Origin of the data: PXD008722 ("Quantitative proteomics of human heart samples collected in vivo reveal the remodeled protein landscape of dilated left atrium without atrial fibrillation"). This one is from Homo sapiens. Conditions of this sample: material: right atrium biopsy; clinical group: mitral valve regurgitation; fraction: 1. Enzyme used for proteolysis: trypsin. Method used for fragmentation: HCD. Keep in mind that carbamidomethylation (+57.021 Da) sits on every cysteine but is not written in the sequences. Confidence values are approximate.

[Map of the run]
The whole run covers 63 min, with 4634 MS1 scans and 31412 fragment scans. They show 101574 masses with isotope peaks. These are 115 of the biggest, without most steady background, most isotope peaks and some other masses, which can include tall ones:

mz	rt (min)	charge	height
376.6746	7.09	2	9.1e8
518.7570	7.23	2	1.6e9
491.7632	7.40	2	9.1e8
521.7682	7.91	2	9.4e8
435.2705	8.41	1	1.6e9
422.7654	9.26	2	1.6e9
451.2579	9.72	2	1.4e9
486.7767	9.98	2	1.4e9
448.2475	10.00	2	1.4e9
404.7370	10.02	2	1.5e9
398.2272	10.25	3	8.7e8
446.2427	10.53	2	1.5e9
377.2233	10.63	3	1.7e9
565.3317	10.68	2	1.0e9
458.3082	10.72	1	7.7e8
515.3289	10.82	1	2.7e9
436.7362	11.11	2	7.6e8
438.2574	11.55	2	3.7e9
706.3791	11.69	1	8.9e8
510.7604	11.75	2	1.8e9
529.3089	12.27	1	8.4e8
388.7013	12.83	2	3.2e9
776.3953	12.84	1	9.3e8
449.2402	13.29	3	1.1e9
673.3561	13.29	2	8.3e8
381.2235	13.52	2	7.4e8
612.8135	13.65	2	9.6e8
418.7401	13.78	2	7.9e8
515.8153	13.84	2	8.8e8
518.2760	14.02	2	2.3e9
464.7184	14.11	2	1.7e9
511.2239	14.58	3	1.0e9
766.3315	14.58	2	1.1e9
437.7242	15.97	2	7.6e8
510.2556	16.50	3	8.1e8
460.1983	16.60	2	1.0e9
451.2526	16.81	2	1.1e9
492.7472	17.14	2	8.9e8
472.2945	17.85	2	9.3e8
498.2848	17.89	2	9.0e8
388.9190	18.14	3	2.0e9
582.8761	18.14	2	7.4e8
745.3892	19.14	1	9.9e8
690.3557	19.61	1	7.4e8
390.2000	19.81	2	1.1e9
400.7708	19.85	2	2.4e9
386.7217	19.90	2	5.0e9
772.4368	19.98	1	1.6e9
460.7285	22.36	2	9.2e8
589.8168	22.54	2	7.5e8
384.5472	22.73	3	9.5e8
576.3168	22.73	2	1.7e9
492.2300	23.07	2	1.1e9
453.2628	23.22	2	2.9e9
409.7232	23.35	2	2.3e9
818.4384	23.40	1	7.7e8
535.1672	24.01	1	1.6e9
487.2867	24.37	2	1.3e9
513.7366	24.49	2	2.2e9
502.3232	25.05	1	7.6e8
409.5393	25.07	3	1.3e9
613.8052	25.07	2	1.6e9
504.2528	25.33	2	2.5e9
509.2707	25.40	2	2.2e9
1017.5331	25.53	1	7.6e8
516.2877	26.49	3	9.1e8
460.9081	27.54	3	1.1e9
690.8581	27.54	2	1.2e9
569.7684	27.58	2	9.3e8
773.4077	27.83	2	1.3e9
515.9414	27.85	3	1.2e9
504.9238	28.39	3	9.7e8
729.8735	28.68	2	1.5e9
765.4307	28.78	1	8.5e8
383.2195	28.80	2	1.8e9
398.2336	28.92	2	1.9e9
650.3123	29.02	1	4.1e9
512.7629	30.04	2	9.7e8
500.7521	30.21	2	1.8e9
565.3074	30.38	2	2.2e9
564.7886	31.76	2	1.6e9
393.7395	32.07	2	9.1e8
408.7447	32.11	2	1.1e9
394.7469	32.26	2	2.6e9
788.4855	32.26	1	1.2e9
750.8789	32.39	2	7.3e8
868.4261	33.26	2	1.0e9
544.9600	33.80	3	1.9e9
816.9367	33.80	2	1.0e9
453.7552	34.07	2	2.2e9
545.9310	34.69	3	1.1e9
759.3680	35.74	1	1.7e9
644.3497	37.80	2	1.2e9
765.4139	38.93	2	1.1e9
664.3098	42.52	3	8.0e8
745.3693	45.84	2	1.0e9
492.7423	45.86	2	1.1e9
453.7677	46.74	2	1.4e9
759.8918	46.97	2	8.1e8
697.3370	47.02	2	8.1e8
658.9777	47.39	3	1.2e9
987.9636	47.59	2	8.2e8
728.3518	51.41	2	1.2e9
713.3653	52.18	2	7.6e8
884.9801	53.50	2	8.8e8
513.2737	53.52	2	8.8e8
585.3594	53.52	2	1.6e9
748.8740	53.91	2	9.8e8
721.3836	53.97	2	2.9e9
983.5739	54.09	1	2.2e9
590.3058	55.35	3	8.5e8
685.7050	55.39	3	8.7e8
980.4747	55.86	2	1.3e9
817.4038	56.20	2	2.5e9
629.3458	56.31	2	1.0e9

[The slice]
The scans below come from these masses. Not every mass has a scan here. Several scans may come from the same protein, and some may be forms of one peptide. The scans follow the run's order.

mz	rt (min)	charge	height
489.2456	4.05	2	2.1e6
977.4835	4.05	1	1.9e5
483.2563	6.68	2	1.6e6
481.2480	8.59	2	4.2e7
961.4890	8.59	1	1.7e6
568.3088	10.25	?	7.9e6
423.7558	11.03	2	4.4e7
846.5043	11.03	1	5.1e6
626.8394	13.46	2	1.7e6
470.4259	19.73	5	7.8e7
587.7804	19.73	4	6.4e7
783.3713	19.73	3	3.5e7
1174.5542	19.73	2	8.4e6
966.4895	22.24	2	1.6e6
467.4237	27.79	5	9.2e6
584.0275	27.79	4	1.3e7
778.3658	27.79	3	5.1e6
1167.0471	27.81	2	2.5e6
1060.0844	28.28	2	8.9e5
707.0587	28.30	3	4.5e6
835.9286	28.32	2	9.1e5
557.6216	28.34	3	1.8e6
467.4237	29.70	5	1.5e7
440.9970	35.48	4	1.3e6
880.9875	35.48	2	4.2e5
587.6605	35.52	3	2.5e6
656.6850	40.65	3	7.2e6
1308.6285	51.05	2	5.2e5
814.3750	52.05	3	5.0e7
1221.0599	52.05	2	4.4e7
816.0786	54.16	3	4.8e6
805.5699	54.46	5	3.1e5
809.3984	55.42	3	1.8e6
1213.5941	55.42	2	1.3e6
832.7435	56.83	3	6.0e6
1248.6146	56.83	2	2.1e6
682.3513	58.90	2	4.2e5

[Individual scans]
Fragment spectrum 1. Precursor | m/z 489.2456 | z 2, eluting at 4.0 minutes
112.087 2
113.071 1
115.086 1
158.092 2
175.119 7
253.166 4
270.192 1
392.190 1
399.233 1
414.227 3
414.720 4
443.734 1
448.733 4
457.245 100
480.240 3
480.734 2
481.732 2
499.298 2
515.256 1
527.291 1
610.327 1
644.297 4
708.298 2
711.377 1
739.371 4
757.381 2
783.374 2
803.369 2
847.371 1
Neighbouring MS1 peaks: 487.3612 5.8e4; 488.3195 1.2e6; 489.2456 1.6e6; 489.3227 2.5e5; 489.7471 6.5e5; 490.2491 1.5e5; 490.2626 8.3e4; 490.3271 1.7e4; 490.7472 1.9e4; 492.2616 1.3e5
Peak assignments:
* 112.087 = imm. R-NH3
* 158.092 = y1-NH3
* 175.119 = y1
* 253.166 = b2-NH3
* 270.192 = b2
* 399.233 = b3
* 457.245 = p-CH4SO(2+)
* 480.240 = p-H2O(2+)
* 480.734 = p-NH3(2+)
* 499.298 = a4
* 515.256 = y4-CH4SO
* 527.291 = b4
* 610.327 = b5-CH4SO
* 644.297 = y5-CH4SO
* 708.298 = y5
* 739.371 = b6-CH4SO
* 803.369 = b6
* 847.371 = y6-NH3
Interpretation: LREQM(ox)ER 0.99

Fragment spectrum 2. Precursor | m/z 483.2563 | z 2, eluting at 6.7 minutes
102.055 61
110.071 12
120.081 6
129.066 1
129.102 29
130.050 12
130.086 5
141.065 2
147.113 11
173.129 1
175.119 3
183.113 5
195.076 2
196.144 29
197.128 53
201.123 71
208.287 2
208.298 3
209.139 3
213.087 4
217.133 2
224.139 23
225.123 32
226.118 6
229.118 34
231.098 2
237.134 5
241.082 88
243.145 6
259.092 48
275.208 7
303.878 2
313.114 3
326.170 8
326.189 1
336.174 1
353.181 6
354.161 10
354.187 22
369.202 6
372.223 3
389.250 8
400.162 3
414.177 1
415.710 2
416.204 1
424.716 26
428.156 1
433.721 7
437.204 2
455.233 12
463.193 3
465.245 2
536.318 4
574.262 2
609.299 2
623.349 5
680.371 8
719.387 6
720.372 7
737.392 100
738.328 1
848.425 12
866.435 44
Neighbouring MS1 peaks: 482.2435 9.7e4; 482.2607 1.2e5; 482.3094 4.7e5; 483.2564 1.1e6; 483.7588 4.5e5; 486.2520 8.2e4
Peak assignments:
* 102.055 = imm. E
* 120.081 = imm. F
* 129.102 = y1-H2O
* 130.086 = y1-NH3
* 147.113 = y1
* 201.123 = a2
* 229.118 = b2
* 243.145 = int(NK)
* 275.208 = y2
* 369.202 = y7(2+)
* 372.223 = y3-NH3
* 389.250 = y3
* 424.716 = y8-H2O(2+)
* 433.721 = y8(2+)
* 536.318 = y4
* 623.349 = y5
* 680.371 = y6
* 719.387 = y7-H2O
* 720.372 = y7-NH3
* 737.392 = y7
* 848.425 = y8-H2O
* 866.435 = y8
Interpretation: VEGGSFNKK 0.99

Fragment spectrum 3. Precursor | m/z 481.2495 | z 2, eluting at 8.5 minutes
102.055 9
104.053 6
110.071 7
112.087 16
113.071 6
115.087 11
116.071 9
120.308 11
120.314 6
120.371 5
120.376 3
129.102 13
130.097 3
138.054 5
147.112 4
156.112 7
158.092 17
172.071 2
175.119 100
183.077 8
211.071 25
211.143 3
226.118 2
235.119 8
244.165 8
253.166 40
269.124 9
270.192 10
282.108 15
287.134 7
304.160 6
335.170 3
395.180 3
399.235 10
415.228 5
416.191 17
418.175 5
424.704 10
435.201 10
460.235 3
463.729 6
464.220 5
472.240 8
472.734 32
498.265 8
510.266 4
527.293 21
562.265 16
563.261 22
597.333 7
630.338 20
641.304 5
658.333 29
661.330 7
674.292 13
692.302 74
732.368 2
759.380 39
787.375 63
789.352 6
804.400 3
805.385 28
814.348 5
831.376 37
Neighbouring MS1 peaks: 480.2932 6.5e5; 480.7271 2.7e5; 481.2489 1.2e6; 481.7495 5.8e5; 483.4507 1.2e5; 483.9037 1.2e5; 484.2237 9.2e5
Relative to scan 1, this peptide measures about 15.99 Da lighter. Recurring here: scan 1's b2, b3, b4 and y1. Moved by the same mass: scan 1's b6 to 787.375, y5 to 692.302.
Peak assignments:
* 102.055 = imm. E
* 104.053 = imm. M
* 112.087 = imm. R-NH3
* 158.092 = y1-NH3
* 175.119 = y1
* 253.166 = b2-NH3
* 270.192 = b2
* 287.134 = y2-NH3
* 304.160 = y2
* 399.235 = b3
* 416.191 = y6-NH3(2+)
* 418.175 = y3-NH3
* 424.704 = y6(2+)
* 435.201 = y3
* 472.240 = p-H2O(2+)
* 472.734 = p-NH3(2+)
* 510.266 = b4-NH3
* 527.293 = b4
* 563.261 = y4
* 630.338 = a5
* 641.304 = b5-NH3
* 658.333 = b5
* 674.292 = y5-H2O
* 692.302 = y5
* 759.380 = a6
* 787.375 = b6
* 831.376 = y6-NH3
Interpretation: LREQMER 0.99

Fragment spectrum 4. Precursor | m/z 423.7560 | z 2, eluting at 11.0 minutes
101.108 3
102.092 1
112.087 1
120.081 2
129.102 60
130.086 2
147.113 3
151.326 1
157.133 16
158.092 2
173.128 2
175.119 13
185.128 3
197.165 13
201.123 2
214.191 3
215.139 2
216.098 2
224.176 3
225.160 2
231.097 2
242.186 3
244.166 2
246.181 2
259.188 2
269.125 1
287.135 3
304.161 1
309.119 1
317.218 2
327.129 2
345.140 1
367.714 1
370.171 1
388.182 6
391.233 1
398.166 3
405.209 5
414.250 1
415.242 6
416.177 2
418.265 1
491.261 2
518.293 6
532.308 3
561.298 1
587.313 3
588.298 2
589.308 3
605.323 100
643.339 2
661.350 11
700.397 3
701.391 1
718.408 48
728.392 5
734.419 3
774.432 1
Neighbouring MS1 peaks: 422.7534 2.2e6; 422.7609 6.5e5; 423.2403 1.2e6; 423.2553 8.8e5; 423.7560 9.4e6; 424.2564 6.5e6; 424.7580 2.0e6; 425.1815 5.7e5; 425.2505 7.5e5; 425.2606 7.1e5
Peak assignments:
* 101.108 = a1
* 112.087 = imm. R-NH3
* 158.092 = y1-NH3
* 173.128 = int(IS-CO)
* 175.119 = y1
* 201.123 = int(IS)
* 214.191 = a2
* 215.139 = int(IT)
* 224.176 = b2-H2O
* 225.160 = b2-NH3
* 231.097 = int(TE)
* 242.186 = b2
* 287.135 = y2-NH3
* 304.161 = y2
* 388.182 = y3-NH3
* 405.209 = y3
* 415.242 = p-NH3(2+)
* 518.293 = y4
* 587.313 = y5-H2O
* 588.298 = y5-NH3
* 605.323 = y5
* 700.397 = y6-H2O
* 718.408 = y6
Interpretation: KISITER 0.99
Probable co-eluting peptide: ALENTAVK [z=2] - y1 147.113, b2 185.128, y2 246.181, y3 317.218, y4 418.265, y5 532.308, y6 661.350, y7 774.432

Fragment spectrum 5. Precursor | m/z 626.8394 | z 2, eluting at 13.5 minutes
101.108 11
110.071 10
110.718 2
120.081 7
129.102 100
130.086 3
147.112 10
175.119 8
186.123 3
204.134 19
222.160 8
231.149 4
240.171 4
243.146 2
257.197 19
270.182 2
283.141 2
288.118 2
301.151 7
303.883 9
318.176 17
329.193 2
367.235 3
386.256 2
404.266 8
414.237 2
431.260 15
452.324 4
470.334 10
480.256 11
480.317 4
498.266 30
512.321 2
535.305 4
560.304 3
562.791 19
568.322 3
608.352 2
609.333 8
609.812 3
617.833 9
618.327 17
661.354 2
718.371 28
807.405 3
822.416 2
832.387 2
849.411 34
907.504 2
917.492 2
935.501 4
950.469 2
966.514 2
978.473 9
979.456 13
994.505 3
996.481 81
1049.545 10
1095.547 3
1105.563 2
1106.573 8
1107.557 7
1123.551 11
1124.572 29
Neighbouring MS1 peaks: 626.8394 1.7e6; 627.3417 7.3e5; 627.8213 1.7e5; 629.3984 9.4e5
Peak assignments:
* 101.108 = a1
* 120.081 = imm. F
* 129.102 = y1-H2O
* 130.086 = y1-NH3
* 147.112 = y1
* 186.123 = y2-H2O
* 204.134 = y2
* 240.171 = b2-NH3
* 257.197 = b2
* 288.118 = int(GTE)
* 301.151 = y3-NH3
* 318.176 = y3
* 386.256 = b3-H2O
* 404.266 = b3
* 414.237 = y4-NH3
* 431.260 = y4
* 535.305 = b4
* 560.304 = y5
* 562.791 = y10(2+)
* 617.833 = p-H2O(2+)
* 618.327 = p-NH3(2+)
* 661.354 = y6
* 718.371 = y7
* 822.416 = b7
* 832.387 = y8-NH3
* 849.411 = y8
* 907.504 = a8
* 917.492 = b8-H2O
* 935.501 = b8
* 978.473 = y9-H2O
* 979.456 = y9-NH3
* 996.481 = y9
* 1049.545 = b9
* 1106.573 = b10
* 1107.557 = y10-NH3
* 1124.572 = y10
Interpretation: KKFMGTELNGK 0.99

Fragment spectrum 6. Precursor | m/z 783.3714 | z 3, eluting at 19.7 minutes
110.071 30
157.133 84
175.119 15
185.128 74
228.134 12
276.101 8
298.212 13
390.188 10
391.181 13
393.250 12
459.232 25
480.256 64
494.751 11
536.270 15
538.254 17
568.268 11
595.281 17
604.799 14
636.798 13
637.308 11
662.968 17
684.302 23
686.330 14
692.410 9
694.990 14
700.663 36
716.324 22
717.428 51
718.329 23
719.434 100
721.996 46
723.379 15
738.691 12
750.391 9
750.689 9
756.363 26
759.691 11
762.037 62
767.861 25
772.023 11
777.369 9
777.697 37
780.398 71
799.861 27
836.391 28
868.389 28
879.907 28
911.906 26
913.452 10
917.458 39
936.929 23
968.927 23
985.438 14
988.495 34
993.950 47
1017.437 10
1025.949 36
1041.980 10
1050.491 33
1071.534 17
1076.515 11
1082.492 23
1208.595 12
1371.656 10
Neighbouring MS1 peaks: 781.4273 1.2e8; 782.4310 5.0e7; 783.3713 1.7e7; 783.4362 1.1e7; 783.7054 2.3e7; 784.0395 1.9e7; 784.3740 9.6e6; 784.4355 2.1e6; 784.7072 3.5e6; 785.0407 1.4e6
Peak assignments:
* 110.071 = imm. H
* 157.133 = a2
* 175.119 = y1
* 185.128 = b2
* 228.134 = int(LN)
* 298.212 = b3
* 459.232 = y8(2+)
* 480.256 = y4
* 494.751 = y9(2+)
* 536.270 = y10-CH4SO(2+)
* 568.268 = y10(2+)
* 595.281 = y5
* 604.799 = y11-CH4SO(2+)
* 636.798 = y11(2+)
* 684.302 = y17(3+)
* 686.330 = y12-CH4SO(2+)
* 716.324 = b12(2+)
* 718.329 = y12(2+)
* 721.996 = y18(3+)
* 723.379 = y6
* 750.391 = b7
* 759.691 = y19(3+)
* 762.037 = p-CH4SO(3+)
* 767.861 = y13-CH4SO(2+)
* 777.369 = p-H2O(3+)
* 777.697 = p-NH3(3+)
* 780.398 = y7
* 799.861 = y13(2+)
* 836.391 = y14-CH4SO(2+)
* 868.389 = y14(2+)
* 879.907 = y15-CH4SO(2+)
* 911.906 = y15(2+)
* 913.452 = b8
* 917.458 = y8
* 936.929 = y16-CH4SO(2+)
* 968.927 = y16(2+)
* 988.495 = y9
* 993.950 = y17-CH4SO(2+)
* 1017.437 = y17-NH3(2+)
* 1025.949 = y17(2+)
* 1050.491 = y18-CH4SO(2+)
* 1071.534 = y10-CH4SO
* 1076.515 = b9
* 1082.492 = y18(2+)
* 1208.595 = y11-CH4SO
* 1371.656 = y12-CH4SO
Interpretation: ALLNNSHYYHM(ox)AHGKDFASR 0.99

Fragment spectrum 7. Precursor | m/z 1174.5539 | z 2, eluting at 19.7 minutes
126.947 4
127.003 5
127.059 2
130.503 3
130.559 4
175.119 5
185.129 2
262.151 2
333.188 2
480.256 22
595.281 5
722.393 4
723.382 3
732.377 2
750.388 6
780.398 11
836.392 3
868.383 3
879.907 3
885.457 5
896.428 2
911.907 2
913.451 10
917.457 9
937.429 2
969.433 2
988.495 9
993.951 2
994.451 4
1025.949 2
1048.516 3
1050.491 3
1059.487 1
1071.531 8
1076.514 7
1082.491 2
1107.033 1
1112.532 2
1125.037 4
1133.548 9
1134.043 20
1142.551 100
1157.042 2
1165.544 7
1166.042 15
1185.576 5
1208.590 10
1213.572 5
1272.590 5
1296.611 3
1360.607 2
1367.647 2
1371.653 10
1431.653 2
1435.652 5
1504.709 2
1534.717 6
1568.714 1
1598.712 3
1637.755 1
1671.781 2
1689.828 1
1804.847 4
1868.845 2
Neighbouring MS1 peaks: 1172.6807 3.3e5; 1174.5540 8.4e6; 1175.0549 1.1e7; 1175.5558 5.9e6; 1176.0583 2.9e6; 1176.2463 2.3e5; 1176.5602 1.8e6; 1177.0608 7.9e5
The same neutral mass as scan 6, in a different charge state and at about the same time. Shared peaks include that scan's y6, y7, y8, y9, y14(2+), y15(2+), y17(2+) and y18(2+).
Peak assignments:
* 175.119 = y1
* 185.129 = b2
* 262.151 = y2
* 333.188 = y3
* 480.256 = y4
* 595.281 = y5
* 722.393 = a7
* 723.382 = y6
* 732.377 = b7-H2O
* 750.388 = b7
* 780.398 = y7
* 836.392 = y14-CH4SO(2+)
* 868.383 = y14(2+)
* 879.907 = y15-CH4SO(2+)
* 885.457 = a8
* 896.428 = b8-NH3
* 911.907 = y15(2+)
* 913.451 = b8
* 917.457 = y8
* 988.495 = y9
* 993.951 = y17-CH4SO(2+)
* 994.451 = y17-CH4SO(2+) iso1
* 1025.949 = y17(2+)
* 1048.516 = a9
* 1050.491 = y18-CH4SO(2+)
* 1059.487 = b9-NH3
* 1071.531 = y10-CH4SO
* 1076.514 = b9
* 1082.491 = y18(2+)
* 1142.551 = p-CH4SO(2+)
* 1165.544 = p-H2O(2+)
* 1166.042 = p-NH3(2+)
* 1185.576 = a10
* 1208.590 = y11-CH4SO
* 1213.572 = b10
* 1272.590 = y11
* 1296.611 = b11-CH4SO
* 1360.607 = b11
* 1367.647 = b12-CH4SO
* 1371.653 = y12-CH4SO
* 1431.653 = b12
* 1435.652 = y12
* 1504.709 = b13-CH4SO
* 1534.717 = y13-CH4SO
* 1568.714 = b13
* 1598.712 = y13
* 1671.781 = y14-CH4SO
* 1689.828 = b15-CH4SO
* 1804.847 = b16-CH4SO
* 1868.845 = b16
Interpretation: ALLNNSHYYHM(ox)AHGKDFASR 0.99

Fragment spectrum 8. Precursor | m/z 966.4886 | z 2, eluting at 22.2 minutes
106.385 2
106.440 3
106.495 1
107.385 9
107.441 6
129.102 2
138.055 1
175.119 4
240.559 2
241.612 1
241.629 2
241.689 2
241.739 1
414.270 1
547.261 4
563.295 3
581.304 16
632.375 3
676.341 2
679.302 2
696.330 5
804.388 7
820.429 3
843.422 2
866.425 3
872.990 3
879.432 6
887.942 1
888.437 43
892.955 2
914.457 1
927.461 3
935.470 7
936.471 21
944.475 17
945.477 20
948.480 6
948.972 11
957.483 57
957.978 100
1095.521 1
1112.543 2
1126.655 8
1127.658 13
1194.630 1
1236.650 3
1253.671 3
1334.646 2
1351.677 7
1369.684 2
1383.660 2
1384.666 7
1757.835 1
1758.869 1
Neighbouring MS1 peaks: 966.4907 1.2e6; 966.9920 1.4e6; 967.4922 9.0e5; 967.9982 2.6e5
Peak assignments:
* 175.119 = y1
* 563.295 = y5-H2O
* 581.304 = y5
* 676.341 = b12(2+)
* 679.302 = y6-NH3
* 696.330 = y6
* 820.429 = b8
* 879.432 = b16(2+)
* 957.483 = p-H2O(2+)
* 957.978 = p-NH3(2+)
* 1095.521 = y9-NH3
* 1112.543 = y9
* 1236.650 = b11
* 1334.646 = b12-NH3
* 1351.677 = b12
Interpretation: YLSAATGRPYRDTAAYR 0.90

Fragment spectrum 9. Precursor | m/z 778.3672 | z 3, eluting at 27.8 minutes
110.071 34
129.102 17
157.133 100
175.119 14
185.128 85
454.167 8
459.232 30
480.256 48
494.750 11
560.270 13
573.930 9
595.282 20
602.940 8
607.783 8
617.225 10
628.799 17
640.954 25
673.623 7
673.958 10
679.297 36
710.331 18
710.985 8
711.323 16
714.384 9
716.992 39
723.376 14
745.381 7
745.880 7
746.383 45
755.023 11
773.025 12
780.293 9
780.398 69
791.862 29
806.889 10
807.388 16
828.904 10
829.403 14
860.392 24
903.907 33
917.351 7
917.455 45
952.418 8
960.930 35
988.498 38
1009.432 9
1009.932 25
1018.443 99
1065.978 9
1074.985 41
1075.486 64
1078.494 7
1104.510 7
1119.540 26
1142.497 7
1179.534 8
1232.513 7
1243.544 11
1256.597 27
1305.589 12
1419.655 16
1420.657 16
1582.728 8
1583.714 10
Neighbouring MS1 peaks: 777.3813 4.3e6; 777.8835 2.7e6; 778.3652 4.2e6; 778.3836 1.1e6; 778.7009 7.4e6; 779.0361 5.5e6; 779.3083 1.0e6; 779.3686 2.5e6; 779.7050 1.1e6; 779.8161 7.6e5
Relative to scan 6, the neutral mass is about 15.01 Da lighter. The peaks in common include that scan's y4, y5, y6, y7, y8, y8(2+), y9 and y9(2+). Moved by the same mass, divided by the ion's charge: scan 6's y17(2+) to 1018.443, y17(3+) to 679.297, y18(2+) to 1074.985, y18(3+) to 716.992.
Peak assignments:
* 110.071 = imm. H
* 157.133 = a2
* 175.119 = y1
* 185.128 = b2
* 454.167 = int(N(deam)NSH)
* 459.232 = y8(2+)
* 480.256 = y4
* 494.750 = y9(2+)
* 560.270 = y10(2+)
* 595.282 = y5
* 607.783 = b10(2+)
* 628.799 = y11(2+)
* 679.297 = y17(3+)
* 710.331 = y12(2+)
* 716.992 = y18(3+)
* 723.376 = y6
* 780.398 = y7
* 791.862 = y13(2+)
* 860.392 = y14(2+)
* 903.907 = y15(2+)
* 917.455 = y8
* 952.418 = y16-NH3(2+)
* 960.930 = y16(2+)
* 988.498 = y9
* 1009.432 = y17-H2O(2+)
* 1009.932 = y17-NH3(2+)
* 1018.443 = y17(2+)
* 1065.978 = y18-H2O(2+)
* 1074.985 = y18(2+)
* 1075.486 = y18(2+) iso1
* 1119.540 = y10
* 1256.597 = y11
* 1419.655 = y12
* 1420.657 = y12 iso1
* 1582.728 = y13
Interpretation: ALLN(deam)NSHYYHMAHGKDFASR 0.95

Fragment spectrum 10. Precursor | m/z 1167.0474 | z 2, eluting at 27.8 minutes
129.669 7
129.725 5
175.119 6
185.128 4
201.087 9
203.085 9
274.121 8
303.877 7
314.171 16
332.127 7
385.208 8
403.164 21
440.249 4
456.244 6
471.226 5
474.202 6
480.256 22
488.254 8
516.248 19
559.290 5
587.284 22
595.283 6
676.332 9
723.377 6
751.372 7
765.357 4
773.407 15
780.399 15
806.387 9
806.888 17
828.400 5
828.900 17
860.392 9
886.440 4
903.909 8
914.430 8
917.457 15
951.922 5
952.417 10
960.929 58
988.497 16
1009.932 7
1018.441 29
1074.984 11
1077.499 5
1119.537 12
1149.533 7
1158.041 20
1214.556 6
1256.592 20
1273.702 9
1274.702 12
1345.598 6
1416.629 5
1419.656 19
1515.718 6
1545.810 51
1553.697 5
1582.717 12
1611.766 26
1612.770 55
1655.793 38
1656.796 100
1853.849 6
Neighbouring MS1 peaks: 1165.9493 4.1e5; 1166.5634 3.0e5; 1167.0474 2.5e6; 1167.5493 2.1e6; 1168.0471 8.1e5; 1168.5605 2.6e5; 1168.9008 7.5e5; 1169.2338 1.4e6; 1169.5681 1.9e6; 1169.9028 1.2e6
Same neutral mass as scan 9, at another charge and at about the same time. The peaks in common include that scan's y11, y12, y13, y14(2+), y15(2+), y16(2+), y17(2+) and y18(2+).
Peak assignments:
* 175.119 = y1
* 185.128 = b2
* 456.244 = int(LLN(deam)N)
* 480.256 = y4
* 595.283 = y5
* 723.377 = y6
* 751.372 = b7
* 780.399 = y7
* 860.392 = y14(2+)
* 886.440 = a8
* 903.909 = y15(2+)
* 914.430 = b8
* 917.457 = y8
* 951.922 = y16-H2O(2+)
* 952.417 = y16-NH3(2+)
* 960.929 = y16(2+)
* 988.497 = y9
* 1009.932 = y17-NH3(2+)
* 1018.441 = y17(2+)
* 1074.984 = y18(2+)
* 1077.499 = b9
* 1119.537 = y10
* 1158.041 = p-H2O(2+)
* 1214.556 = b10
* 1256.592 = y11
* 1345.598 = b11
* 1416.629 = b12
* 1419.656 = y12
* 1553.697 = b13
* 1582.717 = y13
* 1853.849 = b16
Interpretation: ALLN(deam)NSHYYHMAHGKDFASR 0.95 / ALLNN(deam)SHYYHMAHGKDFASR 0.05
Too few site-determining ions to place the modification firmly.

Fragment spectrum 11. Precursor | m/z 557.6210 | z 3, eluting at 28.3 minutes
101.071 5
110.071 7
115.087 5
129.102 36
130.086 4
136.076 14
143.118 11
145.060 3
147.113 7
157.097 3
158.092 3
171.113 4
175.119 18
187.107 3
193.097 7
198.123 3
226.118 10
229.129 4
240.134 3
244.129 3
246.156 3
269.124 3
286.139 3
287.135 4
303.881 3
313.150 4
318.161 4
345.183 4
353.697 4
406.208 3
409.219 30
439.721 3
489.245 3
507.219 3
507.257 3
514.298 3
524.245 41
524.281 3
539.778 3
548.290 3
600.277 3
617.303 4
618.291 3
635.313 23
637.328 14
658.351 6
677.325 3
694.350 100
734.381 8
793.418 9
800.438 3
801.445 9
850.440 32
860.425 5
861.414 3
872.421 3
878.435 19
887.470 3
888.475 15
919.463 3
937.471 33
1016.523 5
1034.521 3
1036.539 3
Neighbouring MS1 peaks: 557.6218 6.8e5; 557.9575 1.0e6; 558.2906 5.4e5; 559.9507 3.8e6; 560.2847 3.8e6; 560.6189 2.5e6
Peak assignments:
* 101.071 = imm. Q
* 129.102 = int(GV-CO)
* 136.076 = imm. Y
* 143.118 = int(GI-CO)
* 145.060 = int(SG)
* 157.097 = int(GV)
* 158.092 = y1-NH3
* 171.113 = int(GI)
* 175.119 = y1
* 187.107 = int(VS)
* 193.097 = a2
* 226.118 = int(VSG-H2O)
* 229.129 = y2-NH3
* 244.129 = int(VSG)
* 246.156 = y2
* 269.124 = int(GTQ-H2O)
* 286.139 = int(GID)
* 287.135 = int(GTQ)
* 318.161 = b6(2+)
* 406.208 = b4
* 409.219 = y3
* 439.721 = b9(2+)
* 489.245 = b5-H2O
* 507.219 = y4-NH3
* 507.257 = b5
* 524.245 = y4
* 617.303 = b6-H2O
* 618.291 = b6-NH3
* 635.313 = b6
* 637.328 = y5
* 677.325 = y6-NH3
* 694.350 = y6
* 734.381 = b7
* 793.418 = y7
* 850.440 = y8
* 860.425 = b9-H2O
* 861.414 = b9-NH3
* 878.435 = b9
* 919.463 = y9-H2O
* 937.471 = y9
* 1016.523 = b11-H2O
* 1034.521 = b11
* 1036.539 = y10
Interpretation: GYKGTQVSGVGIDYAR 0.99

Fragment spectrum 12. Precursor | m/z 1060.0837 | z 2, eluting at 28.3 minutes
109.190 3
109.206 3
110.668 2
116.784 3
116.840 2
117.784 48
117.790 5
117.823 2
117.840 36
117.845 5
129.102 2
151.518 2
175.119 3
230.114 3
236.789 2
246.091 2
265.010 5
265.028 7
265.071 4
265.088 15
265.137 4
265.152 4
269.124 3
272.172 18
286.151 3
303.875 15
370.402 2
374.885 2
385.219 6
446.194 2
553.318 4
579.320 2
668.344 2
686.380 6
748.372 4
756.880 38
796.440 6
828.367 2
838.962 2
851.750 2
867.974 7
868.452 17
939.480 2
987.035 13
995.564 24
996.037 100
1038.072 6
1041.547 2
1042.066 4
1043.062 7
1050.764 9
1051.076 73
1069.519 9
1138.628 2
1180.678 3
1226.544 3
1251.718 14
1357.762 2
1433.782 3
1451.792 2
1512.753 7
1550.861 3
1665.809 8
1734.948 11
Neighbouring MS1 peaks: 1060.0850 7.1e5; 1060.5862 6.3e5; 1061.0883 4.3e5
Peak assignments:
* 129.102 = y1-H2O
* 230.114 = int(AGT)
* 269.124 = b2-NH3
* 286.151 = b2
* 385.219 = b3
* 686.380 = y8
* 867.974 = y18(2+)
* 868.452 = b8
* 939.480 = b9
* 987.035 = b20(2+)
* 995.564 = y20(2+)
* 1051.076 = p-H2O(2+)
* 1180.678 = y12
* 1251.718 = y13
* 1433.782 = b13
* 1451.792 = y15
* 1550.861 = y16
* 1734.948 = y18
Interpretation: ERVPSVAEAPQLRPAGTAAAK 0.90

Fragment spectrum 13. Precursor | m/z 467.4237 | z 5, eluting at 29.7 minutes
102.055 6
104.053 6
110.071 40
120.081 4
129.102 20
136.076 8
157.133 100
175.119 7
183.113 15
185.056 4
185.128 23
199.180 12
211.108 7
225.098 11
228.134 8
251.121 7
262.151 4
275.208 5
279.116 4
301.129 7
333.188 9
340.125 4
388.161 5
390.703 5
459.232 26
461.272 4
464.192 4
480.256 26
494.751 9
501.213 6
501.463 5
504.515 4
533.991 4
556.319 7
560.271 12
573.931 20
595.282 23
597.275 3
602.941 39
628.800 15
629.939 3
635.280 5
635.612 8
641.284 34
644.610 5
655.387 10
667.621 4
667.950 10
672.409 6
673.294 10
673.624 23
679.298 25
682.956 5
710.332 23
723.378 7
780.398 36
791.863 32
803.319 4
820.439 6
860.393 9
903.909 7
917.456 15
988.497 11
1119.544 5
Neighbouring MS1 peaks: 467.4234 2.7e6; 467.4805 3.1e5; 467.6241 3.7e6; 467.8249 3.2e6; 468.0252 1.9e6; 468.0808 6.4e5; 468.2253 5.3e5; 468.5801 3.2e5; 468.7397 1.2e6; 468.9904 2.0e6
The same neutral mass as scan 10, in a different charge state, but 2 min later. The peaks in common include scan 10's y5, y6, y7, y8, y9, y10, y14(2+) and y15(2+).
Peak assignments:
* 104.053 = imm. M
* 110.071 = imm. H
* 120.081 = imm. F
* 136.076 = imm. Y
* 157.133 = a2
* 175.119 = y1
* 185.128 = b2
* 225.098 = int(SH)
* 262.151 = y2
* 301.129 = int(HY)
* 333.188 = y3
* 388.161 = int(SHY)
* 390.703 = y7(2+)
* 459.232 = y8(2+)
* 464.192 = int(HYY)
* 480.256 = y4
* 494.751 = y9(2+)
* 560.271 = y10(2+)
* 573.931 = y14(3+)
* 595.282 = y5
* 602.941 = y15(3+)
* 628.800 = y11(2+)
* 679.298 = y17(3+)
* 710.332 = y12(2+)
* 723.378 = y6
* 780.398 = y7
* 791.863 = y13(2+)
* 860.393 = y14(2+)
* 903.909 = y15(2+)
* 917.456 = y8
* 988.497 = y9
* 1119.544 = y10
Interpretation: ALLN(deam)NSHYYHMAHGKDFASR 0.50 / ALLNN(deam)SHYYHMAHGKDFASR 0.45
Too few site-determining ions to place the modification firmly.

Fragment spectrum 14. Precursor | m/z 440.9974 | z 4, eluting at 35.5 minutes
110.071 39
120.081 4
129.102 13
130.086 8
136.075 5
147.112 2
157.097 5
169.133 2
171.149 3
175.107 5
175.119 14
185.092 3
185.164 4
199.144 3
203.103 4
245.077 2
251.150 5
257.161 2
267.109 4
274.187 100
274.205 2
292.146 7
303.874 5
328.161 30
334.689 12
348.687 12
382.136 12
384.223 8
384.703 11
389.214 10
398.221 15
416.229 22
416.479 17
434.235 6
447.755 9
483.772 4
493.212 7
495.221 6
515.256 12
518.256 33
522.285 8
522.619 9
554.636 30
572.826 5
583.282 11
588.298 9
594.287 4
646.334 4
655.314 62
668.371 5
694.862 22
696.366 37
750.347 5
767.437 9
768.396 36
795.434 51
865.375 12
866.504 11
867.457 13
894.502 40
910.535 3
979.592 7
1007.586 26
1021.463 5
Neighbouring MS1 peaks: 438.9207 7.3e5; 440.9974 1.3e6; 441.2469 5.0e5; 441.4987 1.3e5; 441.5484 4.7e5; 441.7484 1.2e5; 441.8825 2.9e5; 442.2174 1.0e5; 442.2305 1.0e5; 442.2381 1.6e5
Peak assignments:
* 110.071 = imm. H
* 169.133 = a2
* 171.149 = int(VV-CO)
* 175.119 = y1
* 199.144 = int(VV)
* 245.077 = int(ED)
* 251.150 = int(LH)
* 257.161 = y2-NH3
* 267.109 = int(HE)
* 274.187 = y2
* 328.161 = y5(2+)
* 382.136 = int(HED)
* 384.223 = y10(3+)
* 384.703 = y6(2+)
* 389.214 = y3
* 398.221 = b7(2+)
* 416.229 = y14(4+)
* 416.479 = y14(4+) iso1
* 434.235 = y7(2+)
* 447.755 = b8(2+)
* 483.772 = y8(2+)
* 495.221 = int(LHED)
* 518.256 = y4
* 522.285 = y13(3+)
* 522.619 = y13(3+) iso1
* 554.636 = y14(3+)
* 583.282 = int(PEREA)
* 594.287 = b5-NH3
* 655.314 = y5
* 696.366 = int(PEREAL)
* 767.437 = a7
* 768.396 = y6
* 795.434 = b7
* 866.504 = a8
* 894.502 = b8
Interpretation: VPEREALVVLHEDVR 0.99

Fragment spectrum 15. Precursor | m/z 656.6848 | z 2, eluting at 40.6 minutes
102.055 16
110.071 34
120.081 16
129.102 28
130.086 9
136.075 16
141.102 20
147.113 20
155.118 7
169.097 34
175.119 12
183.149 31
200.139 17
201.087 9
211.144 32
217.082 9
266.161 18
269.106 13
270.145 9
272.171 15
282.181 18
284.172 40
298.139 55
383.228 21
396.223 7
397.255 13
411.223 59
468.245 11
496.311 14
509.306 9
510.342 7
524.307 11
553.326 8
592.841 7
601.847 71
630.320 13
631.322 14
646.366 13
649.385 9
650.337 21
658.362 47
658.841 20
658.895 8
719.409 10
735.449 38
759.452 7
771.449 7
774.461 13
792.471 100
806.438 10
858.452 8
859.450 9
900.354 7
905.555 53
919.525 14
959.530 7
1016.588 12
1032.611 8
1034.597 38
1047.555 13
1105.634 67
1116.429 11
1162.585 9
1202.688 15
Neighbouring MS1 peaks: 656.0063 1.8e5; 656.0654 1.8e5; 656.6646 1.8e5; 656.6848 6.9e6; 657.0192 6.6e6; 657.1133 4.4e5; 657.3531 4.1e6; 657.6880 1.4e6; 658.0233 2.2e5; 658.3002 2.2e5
Peak assignments: none made
Interpretation: no peptide assigned

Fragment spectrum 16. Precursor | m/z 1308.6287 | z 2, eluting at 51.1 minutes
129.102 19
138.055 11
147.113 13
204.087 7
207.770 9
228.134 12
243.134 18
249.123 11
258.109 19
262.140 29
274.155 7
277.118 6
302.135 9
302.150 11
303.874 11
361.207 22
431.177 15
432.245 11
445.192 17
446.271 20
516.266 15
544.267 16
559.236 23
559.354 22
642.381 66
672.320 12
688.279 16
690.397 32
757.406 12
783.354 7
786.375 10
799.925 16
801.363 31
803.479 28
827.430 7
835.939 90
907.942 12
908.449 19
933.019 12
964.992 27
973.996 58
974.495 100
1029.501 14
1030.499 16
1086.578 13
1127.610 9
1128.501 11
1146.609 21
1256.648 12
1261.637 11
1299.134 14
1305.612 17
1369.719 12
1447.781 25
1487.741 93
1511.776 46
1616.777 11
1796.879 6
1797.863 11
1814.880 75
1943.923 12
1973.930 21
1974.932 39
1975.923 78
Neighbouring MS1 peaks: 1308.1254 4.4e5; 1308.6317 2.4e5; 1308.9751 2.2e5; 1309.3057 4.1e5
Peak assignments:
* 129.102 = y1-H2O
* 147.113 = y1
* 243.134 = b2
* 302.135 = int(SDV)
* 302.150 = int(MLG)
* 431.177 = int(ESDV)
* 445.192 = b4
* 446.271 = y4
* 516.266 = a5
* 544.267 = b5
* 559.354 = y5
* 672.320 = b6
* 690.397 = y6
* 783.354 = b7-H2O
* 801.363 = b7
* 803.479 = y7
* 907.942 = y16(2+)
* 908.449 = y16(2+) iso1
* 1128.501 = b10
* 1146.609 = y10
* 1261.637 = y11
* 1487.741 = y13
* 1616.777 = y14
* 1796.879 = y16-H2O
* 1797.863 = y16-NH3
* 1814.880 = y16
* 1943.923 = y17
Interpretation: IESDVQEPTEPEDDLDIMLGNKK picked at isotope +1 0.99

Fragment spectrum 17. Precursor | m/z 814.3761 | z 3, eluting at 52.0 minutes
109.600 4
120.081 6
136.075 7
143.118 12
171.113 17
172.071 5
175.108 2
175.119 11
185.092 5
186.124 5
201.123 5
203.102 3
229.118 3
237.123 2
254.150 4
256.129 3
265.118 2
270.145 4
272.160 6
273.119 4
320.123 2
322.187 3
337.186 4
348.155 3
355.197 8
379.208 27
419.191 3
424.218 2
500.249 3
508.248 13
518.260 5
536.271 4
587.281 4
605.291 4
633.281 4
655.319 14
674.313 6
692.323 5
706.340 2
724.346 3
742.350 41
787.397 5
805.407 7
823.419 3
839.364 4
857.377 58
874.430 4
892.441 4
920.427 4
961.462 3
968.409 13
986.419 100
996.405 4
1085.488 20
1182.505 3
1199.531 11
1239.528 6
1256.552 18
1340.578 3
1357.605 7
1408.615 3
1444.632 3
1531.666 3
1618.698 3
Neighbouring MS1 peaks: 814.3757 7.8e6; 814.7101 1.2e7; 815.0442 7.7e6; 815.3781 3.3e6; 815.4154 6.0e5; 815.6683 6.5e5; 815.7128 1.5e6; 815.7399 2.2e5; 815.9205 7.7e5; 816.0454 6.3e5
Peak assignments:
* 120.081 = imm. F
* 136.075 = imm. Y
* 143.118 = a2
* 171.113 = b2
* 172.071 = int(GN)
* 175.108 = int(TT-CO)
* 175.119 = y1
* 185.092 = int(TT-H2O)
* 201.123 = int(SL)
* 203.102 = int(TT)
* 229.118 = int(VE)
* 237.123 = int(TY-CO)
* 254.150 = b3-H2O
* 265.118 = int(TY)
* 272.160 = b3
* 273.119 = int(TGN)
* 322.187 = y2
* 355.197 = b4-H2O
* 379.208 = y3
* 508.248 = y4
* 518.260 = b5-H2O
* 536.271 = b5
* 605.291 = b6-H2O
* 655.319 = y5
* 692.323 = b7-H2O
* 724.346 = y6-H2O
* 742.350 = y6
* 805.407 = b8-H2O
* 823.419 = b8
* 839.364 = y7-H2O
* 857.377 = y7
* 892.441 = b9-H2O
* 968.409 = y8-H2O
* 986.419 = y8
* 1085.488 = y9
* 1182.505 = y10-NH3
* 1199.531 = y10
* 1239.528 = y11-NH3
* 1256.552 = y11
* 1340.578 = y12-NH3
* 1357.605 = y12
* 1444.632 = y13
* 1531.666 = y14
* 1618.698 = y15
Interpretation: VATTYSSLSSSTGNVEDSFEGFR 0.99

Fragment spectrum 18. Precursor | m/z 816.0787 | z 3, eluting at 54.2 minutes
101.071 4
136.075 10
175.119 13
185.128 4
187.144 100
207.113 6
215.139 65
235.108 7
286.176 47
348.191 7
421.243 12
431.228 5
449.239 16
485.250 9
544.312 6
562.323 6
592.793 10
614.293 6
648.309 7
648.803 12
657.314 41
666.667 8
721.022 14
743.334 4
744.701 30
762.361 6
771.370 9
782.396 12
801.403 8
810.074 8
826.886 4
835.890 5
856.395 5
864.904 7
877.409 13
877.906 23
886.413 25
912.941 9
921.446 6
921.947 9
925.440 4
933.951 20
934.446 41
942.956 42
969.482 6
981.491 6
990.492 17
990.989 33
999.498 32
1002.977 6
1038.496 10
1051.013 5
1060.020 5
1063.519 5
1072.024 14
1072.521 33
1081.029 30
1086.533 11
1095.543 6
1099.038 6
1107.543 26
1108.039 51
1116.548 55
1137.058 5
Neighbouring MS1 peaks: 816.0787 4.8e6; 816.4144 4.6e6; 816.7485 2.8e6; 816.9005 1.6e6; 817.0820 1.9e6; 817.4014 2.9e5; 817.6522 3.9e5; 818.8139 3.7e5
Peak assignments:
* 136.075 = imm. Y
* 175.119 = y1
* 185.128 = int(LA)
* 187.144 = a2
* 207.113 = int(AY-CO)
* 215.139 = b2
* 235.108 = int(AY)
* 286.176 = b3
* 348.191 = int(LAY)
* 421.243 = a4
* 431.228 = b4-H2O
* 449.239 = b4
* 485.250 = y3
* 544.312 = b5-H2O
* 562.323 = b5
* 592.793 = y8(2+)
* 614.293 = y4
* 648.309 = y9-H2O(2+)
* 648.803 = y9-NH3(2+)
* 657.314 = y9(2+)
* 721.022 = y16(3+)
* 743.334 = y5
* 744.701 = y17(3+)
* 762.361 = y11-H2O(2+)
* 771.370 = y11(2+)
* 782.396 = y18(3+)
* 810.074 = p-H2O(3+)
* 826.886 = y12-H2O(2+)
* 835.890 = y12(2+)
* 877.409 = y13-H2O(2+)
* 877.906 = y13-NH3(2+)
* 886.413 = y13(2+)
* 933.951 = y14-H2O(2+)
* 934.446 = y14-NH3(2+)
* 942.956 = y14(2+)
* 981.491 = b16(2+)
* 990.492 = y15-H2O(2+)
* 990.989 = y15-NH3(2+)
* 999.498 = y15(2+)
* 1072.024 = y16-H2O(2+)
* 1072.521 = y16-NH3(2+)
* 1081.029 = y16(2+)
* 1107.543 = y17-H2O(2+)
* 1108.039 = y17-NH3(2+)
* 1116.548 = y17(2+)
Interpretation: TLAYIITELDEREREEFYR 0.99

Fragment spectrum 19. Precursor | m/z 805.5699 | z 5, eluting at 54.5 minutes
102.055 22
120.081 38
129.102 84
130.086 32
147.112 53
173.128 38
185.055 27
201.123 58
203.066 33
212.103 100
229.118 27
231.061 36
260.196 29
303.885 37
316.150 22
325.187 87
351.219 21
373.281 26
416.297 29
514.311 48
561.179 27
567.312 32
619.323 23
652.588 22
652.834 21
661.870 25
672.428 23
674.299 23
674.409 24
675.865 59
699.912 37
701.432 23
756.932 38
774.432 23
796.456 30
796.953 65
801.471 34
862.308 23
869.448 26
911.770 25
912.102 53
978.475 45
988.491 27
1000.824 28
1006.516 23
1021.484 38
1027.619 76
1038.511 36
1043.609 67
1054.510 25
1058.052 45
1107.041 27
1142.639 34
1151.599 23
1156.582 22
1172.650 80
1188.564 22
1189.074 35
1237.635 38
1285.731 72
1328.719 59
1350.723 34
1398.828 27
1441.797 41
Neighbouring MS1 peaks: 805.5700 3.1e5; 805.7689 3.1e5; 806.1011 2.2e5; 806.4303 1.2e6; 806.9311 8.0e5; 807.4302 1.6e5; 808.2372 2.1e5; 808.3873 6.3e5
Peak assignments:
* 102.055 = imm. E
* 120.081 = imm. F
* 203.066 = a2
* 231.061 = b2
* 351.219 = y6(2+)
* 416.297 = y3
* 561.179 = b5
* 701.432 = y6
* 862.308 = b8
* 911.770 = y23(3+)
* 912.102 = y23(3+) iso1
* 978.475 = y25(3+)
* 1006.516 = y18-CH4SO(2+)
* 1021.484 = y26(3+)
* 1038.511 = y18(2+)
* 1054.510 = y27(3+)
* 1107.041 = y19(2+)
* 1188.564 = y20(2+)
* 1189.074 = y20(2+) iso1
Interpretation: DDSNESDVVESLDEIYHTGTFAQIHEM(ox)QDLGDKLR picked at isotope +1 0.90

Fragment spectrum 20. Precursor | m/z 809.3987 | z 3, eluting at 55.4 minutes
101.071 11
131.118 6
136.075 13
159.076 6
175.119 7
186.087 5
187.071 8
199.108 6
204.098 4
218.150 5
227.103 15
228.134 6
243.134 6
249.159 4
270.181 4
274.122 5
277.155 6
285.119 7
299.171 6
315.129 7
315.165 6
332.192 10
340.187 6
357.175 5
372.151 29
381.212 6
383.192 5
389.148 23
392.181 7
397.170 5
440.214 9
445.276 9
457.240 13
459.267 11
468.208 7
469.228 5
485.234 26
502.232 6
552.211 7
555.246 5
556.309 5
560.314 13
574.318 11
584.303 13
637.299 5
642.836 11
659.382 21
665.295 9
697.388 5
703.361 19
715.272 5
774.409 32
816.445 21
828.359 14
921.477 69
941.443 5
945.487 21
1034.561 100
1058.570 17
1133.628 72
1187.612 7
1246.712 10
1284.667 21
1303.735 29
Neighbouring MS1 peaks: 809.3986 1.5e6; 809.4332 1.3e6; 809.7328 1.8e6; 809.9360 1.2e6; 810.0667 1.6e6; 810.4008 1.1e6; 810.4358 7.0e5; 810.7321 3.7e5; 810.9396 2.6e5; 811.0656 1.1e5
Peak assignments:
* 136.075 = imm. Y
* 218.150 = y2
* 274.122 = b2
* 299.171 = int(LNA)
* 315.165 = y3-NH3
* 332.192 = y3
* 340.187 = int(PEL)
* 357.175 = int(ELN)
* 389.148 = b3
* 392.181 = int(DLY)
* 440.214 = int(LYY)
* 445.276 = y4
* 469.228 = int(PELE)
* 502.232 = b4
* 552.211 = int(CDLY)
* 555.246 = int(DLYY)
* 556.309 = y5-H2O
* 574.318 = y5
* 637.299 = a5
* 642.836 = y11(2+)
* 665.295 = b5
* 703.361 = y6
* 816.445 = y7
* 828.359 = b6
* 941.443 = b7
* 945.487 = y8
* 1058.570 = y9
* 1187.612 = y10
* 1284.667 = y11
Interpretation: LCDLYYINSPELELEELNAK 0.99

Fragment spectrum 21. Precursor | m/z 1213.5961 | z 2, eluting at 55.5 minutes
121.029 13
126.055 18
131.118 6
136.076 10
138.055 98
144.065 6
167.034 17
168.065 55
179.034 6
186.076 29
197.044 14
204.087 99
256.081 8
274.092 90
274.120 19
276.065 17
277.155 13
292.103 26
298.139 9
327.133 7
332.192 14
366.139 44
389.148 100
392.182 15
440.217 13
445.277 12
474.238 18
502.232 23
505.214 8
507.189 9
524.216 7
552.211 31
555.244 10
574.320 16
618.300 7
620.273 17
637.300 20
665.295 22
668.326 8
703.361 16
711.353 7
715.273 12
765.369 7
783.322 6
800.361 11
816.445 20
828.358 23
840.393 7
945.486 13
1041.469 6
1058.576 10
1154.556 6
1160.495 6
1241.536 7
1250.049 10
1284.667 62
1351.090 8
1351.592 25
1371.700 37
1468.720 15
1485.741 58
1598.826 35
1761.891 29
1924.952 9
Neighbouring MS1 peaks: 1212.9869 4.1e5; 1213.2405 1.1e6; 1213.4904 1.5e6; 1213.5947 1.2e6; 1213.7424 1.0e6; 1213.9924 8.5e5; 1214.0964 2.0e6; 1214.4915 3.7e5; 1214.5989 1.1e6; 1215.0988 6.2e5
Same neutral mass as scan 20, at another charge and at about the same time. Shared peaks include that scan's y3, y4, y5, y6, y7, y8, y9 and y11.
Peak assignments:
* 136.076 = imm. Y
* 274.120 = b2
* 276.065 = int(CD)
* 277.155 = int(LY)
* 327.133 = int(YY)
* 332.192 = y3
* 389.148 = b3
* 392.182 = int(DLY)
* 440.217 = int(LYY)
* 445.277 = y4
* 474.238 = a4
* 502.232 = b4
* 552.211 = int(CDLY)
* 555.244 = int(DLYY)
* 574.320 = y5
* 637.300 = a5
* 665.295 = b5
* 703.361 = y6
* 711.353 = int(PELELE)
* 800.361 = a6
* 816.445 = y7
* 828.358 = b6
* 945.486 = y8
* 1058.576 = y9
* 1284.667 = y11
* 1351.592 = b11-NH3
* 1371.700 = y12
* 1468.720 = y13-NH3
* 1485.741 = y13
* 1598.826 = y14
* 1761.891 = y15
* 1924.952 = y16
Interpretation: LCDLYYINSPELELEELNAK 0.99

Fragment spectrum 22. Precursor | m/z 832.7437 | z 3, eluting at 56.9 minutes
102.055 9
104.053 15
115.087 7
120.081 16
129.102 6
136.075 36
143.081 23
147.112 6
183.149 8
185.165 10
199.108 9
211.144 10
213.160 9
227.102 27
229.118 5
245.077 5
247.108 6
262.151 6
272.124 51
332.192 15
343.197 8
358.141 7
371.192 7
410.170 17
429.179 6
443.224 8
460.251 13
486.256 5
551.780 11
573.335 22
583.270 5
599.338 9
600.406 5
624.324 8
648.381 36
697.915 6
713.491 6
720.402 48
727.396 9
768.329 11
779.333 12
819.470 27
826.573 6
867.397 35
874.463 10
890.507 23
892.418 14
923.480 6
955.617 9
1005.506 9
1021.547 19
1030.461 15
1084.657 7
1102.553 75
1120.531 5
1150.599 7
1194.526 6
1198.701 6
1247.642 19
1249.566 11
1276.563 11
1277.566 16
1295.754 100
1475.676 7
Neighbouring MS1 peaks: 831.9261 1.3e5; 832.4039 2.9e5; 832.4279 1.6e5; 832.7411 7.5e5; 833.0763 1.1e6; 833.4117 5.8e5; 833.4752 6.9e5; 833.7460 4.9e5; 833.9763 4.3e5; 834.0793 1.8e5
Peak assignments:
* 102.055 = imm. E
* 104.053 = imm. M
* 120.081 = imm. F
* 129.102 = y1-H2O
* 147.112 = y1
* 185.165 = a2
* 213.160 = b2
* 332.192 = y3
* 358.141 = int(PEM)
* 429.179 = int(PEMA)
* 443.224 = y4-NH3
* 460.251 = y4
* 486.256 = b5
* 573.335 = y5
* 599.338 = b6
* 624.324 = y11(2+)
* 720.402 = y6
* 727.396 = b7
* 819.470 = y7
* 874.463 = b8
* 890.507 = y8
* 1005.506 = b9
* 1021.547 = y9
* 1120.531 = b10
* 1150.599 = y10
* 1247.642 = y11
* 1249.566 = b11
* 1475.676 = b13
Interpretation: LVESGIQFMDEPEMAVFLQNAK 0.99

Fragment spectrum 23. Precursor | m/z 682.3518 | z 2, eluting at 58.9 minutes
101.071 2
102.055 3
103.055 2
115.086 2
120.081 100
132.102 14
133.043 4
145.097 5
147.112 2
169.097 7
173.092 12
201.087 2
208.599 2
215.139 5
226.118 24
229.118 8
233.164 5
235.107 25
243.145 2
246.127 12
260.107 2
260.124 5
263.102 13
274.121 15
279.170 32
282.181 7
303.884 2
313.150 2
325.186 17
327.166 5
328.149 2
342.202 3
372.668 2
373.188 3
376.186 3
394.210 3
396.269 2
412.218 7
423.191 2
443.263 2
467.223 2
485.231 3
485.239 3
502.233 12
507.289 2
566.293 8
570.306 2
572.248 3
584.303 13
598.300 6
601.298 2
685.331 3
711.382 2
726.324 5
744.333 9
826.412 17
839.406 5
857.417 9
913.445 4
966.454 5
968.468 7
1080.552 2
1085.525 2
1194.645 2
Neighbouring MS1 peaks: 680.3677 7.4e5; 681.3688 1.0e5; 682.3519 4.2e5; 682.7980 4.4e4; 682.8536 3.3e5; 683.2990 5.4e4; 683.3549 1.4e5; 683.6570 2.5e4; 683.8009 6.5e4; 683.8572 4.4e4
Peak assignments:
* 101.071 = imm. Q
* 120.081 = imm. F
* 132.102 = y1
* 133.043 = imm. C(cam)
* 145.097 = a2
* 173.092 = b2
* 226.118 = int(PQ)
* 229.118 = int(LD)
* 235.107 = int(DF-CO)
* 246.127 = int(CI-CO)
* 260.107 = int(VC)
* 260.124 = b3
* 263.102 = int(DF)
* 274.121 = int(CI)
* 279.170 = y2
* 313.150 = int(SPQ)
* 325.186 = int(PQV)
* 342.202 = int(ILD)
* 373.188 = int(VCI)
* 376.186 = y3-H2O
* 412.218 = int(SPQV)
* 467.223 = b5-H2O
* 485.239 = b5
* 502.233 = int(CILD)
* 566.293 = b6-H2O
* 584.303 = b6
* 598.300 = int(PQVCI)
* 711.382 = int(PQVCIL)
* 726.324 = b7-H2O
* 744.333 = b7
* 839.406 = b8-H2O
* 857.417 = b8
* 1085.525 = b10
Interpretation: TASPQVCILDFI 0.99

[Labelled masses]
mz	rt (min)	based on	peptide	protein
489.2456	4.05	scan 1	LREQM(ox)ER	ACSF2
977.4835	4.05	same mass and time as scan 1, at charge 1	LREQM(ox)ER	ACSF2
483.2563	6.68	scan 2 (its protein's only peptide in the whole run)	VEGGSFNKK	PPM1A (rests on one peptide)
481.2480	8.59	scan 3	LREQMER	ACSF2
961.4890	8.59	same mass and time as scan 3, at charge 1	LREQMER	ACSF2
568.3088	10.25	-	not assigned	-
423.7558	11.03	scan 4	KISITER	KANK2
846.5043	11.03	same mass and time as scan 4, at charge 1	KISITER	KANK2
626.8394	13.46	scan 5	KKFMGTELNGK	PHGDH
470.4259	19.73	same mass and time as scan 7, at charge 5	ALLNNSHYYHM(ox)AHGKDFASR	DLD
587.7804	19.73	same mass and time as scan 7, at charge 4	ALLNNSHYYHM(ox)AHGKDFASR	DLD
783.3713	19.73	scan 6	ALLNNSHYYHM(ox)AHGKDFASR	DLD
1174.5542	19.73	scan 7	ALLNNSHYYHM(ox)AHGKDFASR	DLD
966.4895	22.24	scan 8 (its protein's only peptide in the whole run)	YLSAATGRPYRDTAAYR	FMC1 (rests on one peptide)
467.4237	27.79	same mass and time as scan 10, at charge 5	ALLN(deam)NSHYYHMAHGKDFASR (site uncertain)	DLD
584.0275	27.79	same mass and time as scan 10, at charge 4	ALLN(deam)NSHYYHMAHGKDFASR (site uncertain)	DLD
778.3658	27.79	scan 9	ALLN(deam)NSHYYHMAHGKDFASR	DLD
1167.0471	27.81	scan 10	ALLN(deam)NSHYYHMAHGKDFASR (site uncertain)	DLD
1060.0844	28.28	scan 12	ERVPSVAEAPQLRPAGTAAAK	KANK2
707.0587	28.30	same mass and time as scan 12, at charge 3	ERVPSVAEAPQLRPAGTAAAK	KANK2
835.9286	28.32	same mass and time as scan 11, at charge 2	GYKGTQVSGVGIDYAR	THBS3
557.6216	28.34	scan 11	GYKGTQVSGVGIDYAR	THBS3
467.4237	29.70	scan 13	ALLN(deam)NSHYYHMAHGKDFASR (site uncertain)	DLD
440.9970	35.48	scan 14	VPEREALVVLHEDVR	ACSF2
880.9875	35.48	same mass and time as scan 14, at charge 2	VPEREALVVLHEDVR	ACSF2
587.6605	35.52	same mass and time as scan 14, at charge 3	VPEREALVVLHEDVR	ACSF2
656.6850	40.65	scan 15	not assigned	-
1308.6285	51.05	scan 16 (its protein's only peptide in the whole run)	IESDVQEPTEPEDDLDIMLGNKK picked at isotope +1	EIF2S2 (rests on one peptide)
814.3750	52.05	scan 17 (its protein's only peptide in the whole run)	VATTYSSLSSSTGNVEDSFEGFR	PDLIM5 (rests on one peptide)
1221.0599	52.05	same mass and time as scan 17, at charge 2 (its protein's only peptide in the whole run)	VATTYSSLSSSTGNVEDSFEGFR	PDLIM5 (rests on one peptide)
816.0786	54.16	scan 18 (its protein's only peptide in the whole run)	TLAYIITELDEREREEFYR	ATP6V1D (rests on one peptide)
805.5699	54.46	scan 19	DDSNESDVVESLDEIYHTGTFAQIHEM(ox)QDLGDKLR picked at isotope +1	LONP1
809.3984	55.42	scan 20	LCDLYYINSPELELEELNAK	PDK1
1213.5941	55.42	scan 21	LCDLYYINSPELELEELNAK	PDK1
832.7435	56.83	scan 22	LVESGIQFMDEPEMAVFLQNAK	TRIM55
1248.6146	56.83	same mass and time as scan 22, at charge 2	LVESGIQFMDEPEMAVFLQNAK	TRIM55
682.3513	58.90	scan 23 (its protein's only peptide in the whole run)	TASPQVCILDFI	KLHDC9 (rests on one peptide)

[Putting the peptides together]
- Scans 1, 3 and 14: 2 peptides of Medium-chain acyl-CoA ligase ACSF2, mitochondrial (ACSF2, Q96CM8). These scans cover residues 85-99 and 605-611 of its 615 residues.
- Scans 4 and 12: 2 peptides of KN motif and ankyrin repeat domain-containing protein 2 (KANK2, Q63ZY3). These scans cover residues 404-410 and 536-556 of its 851 residues.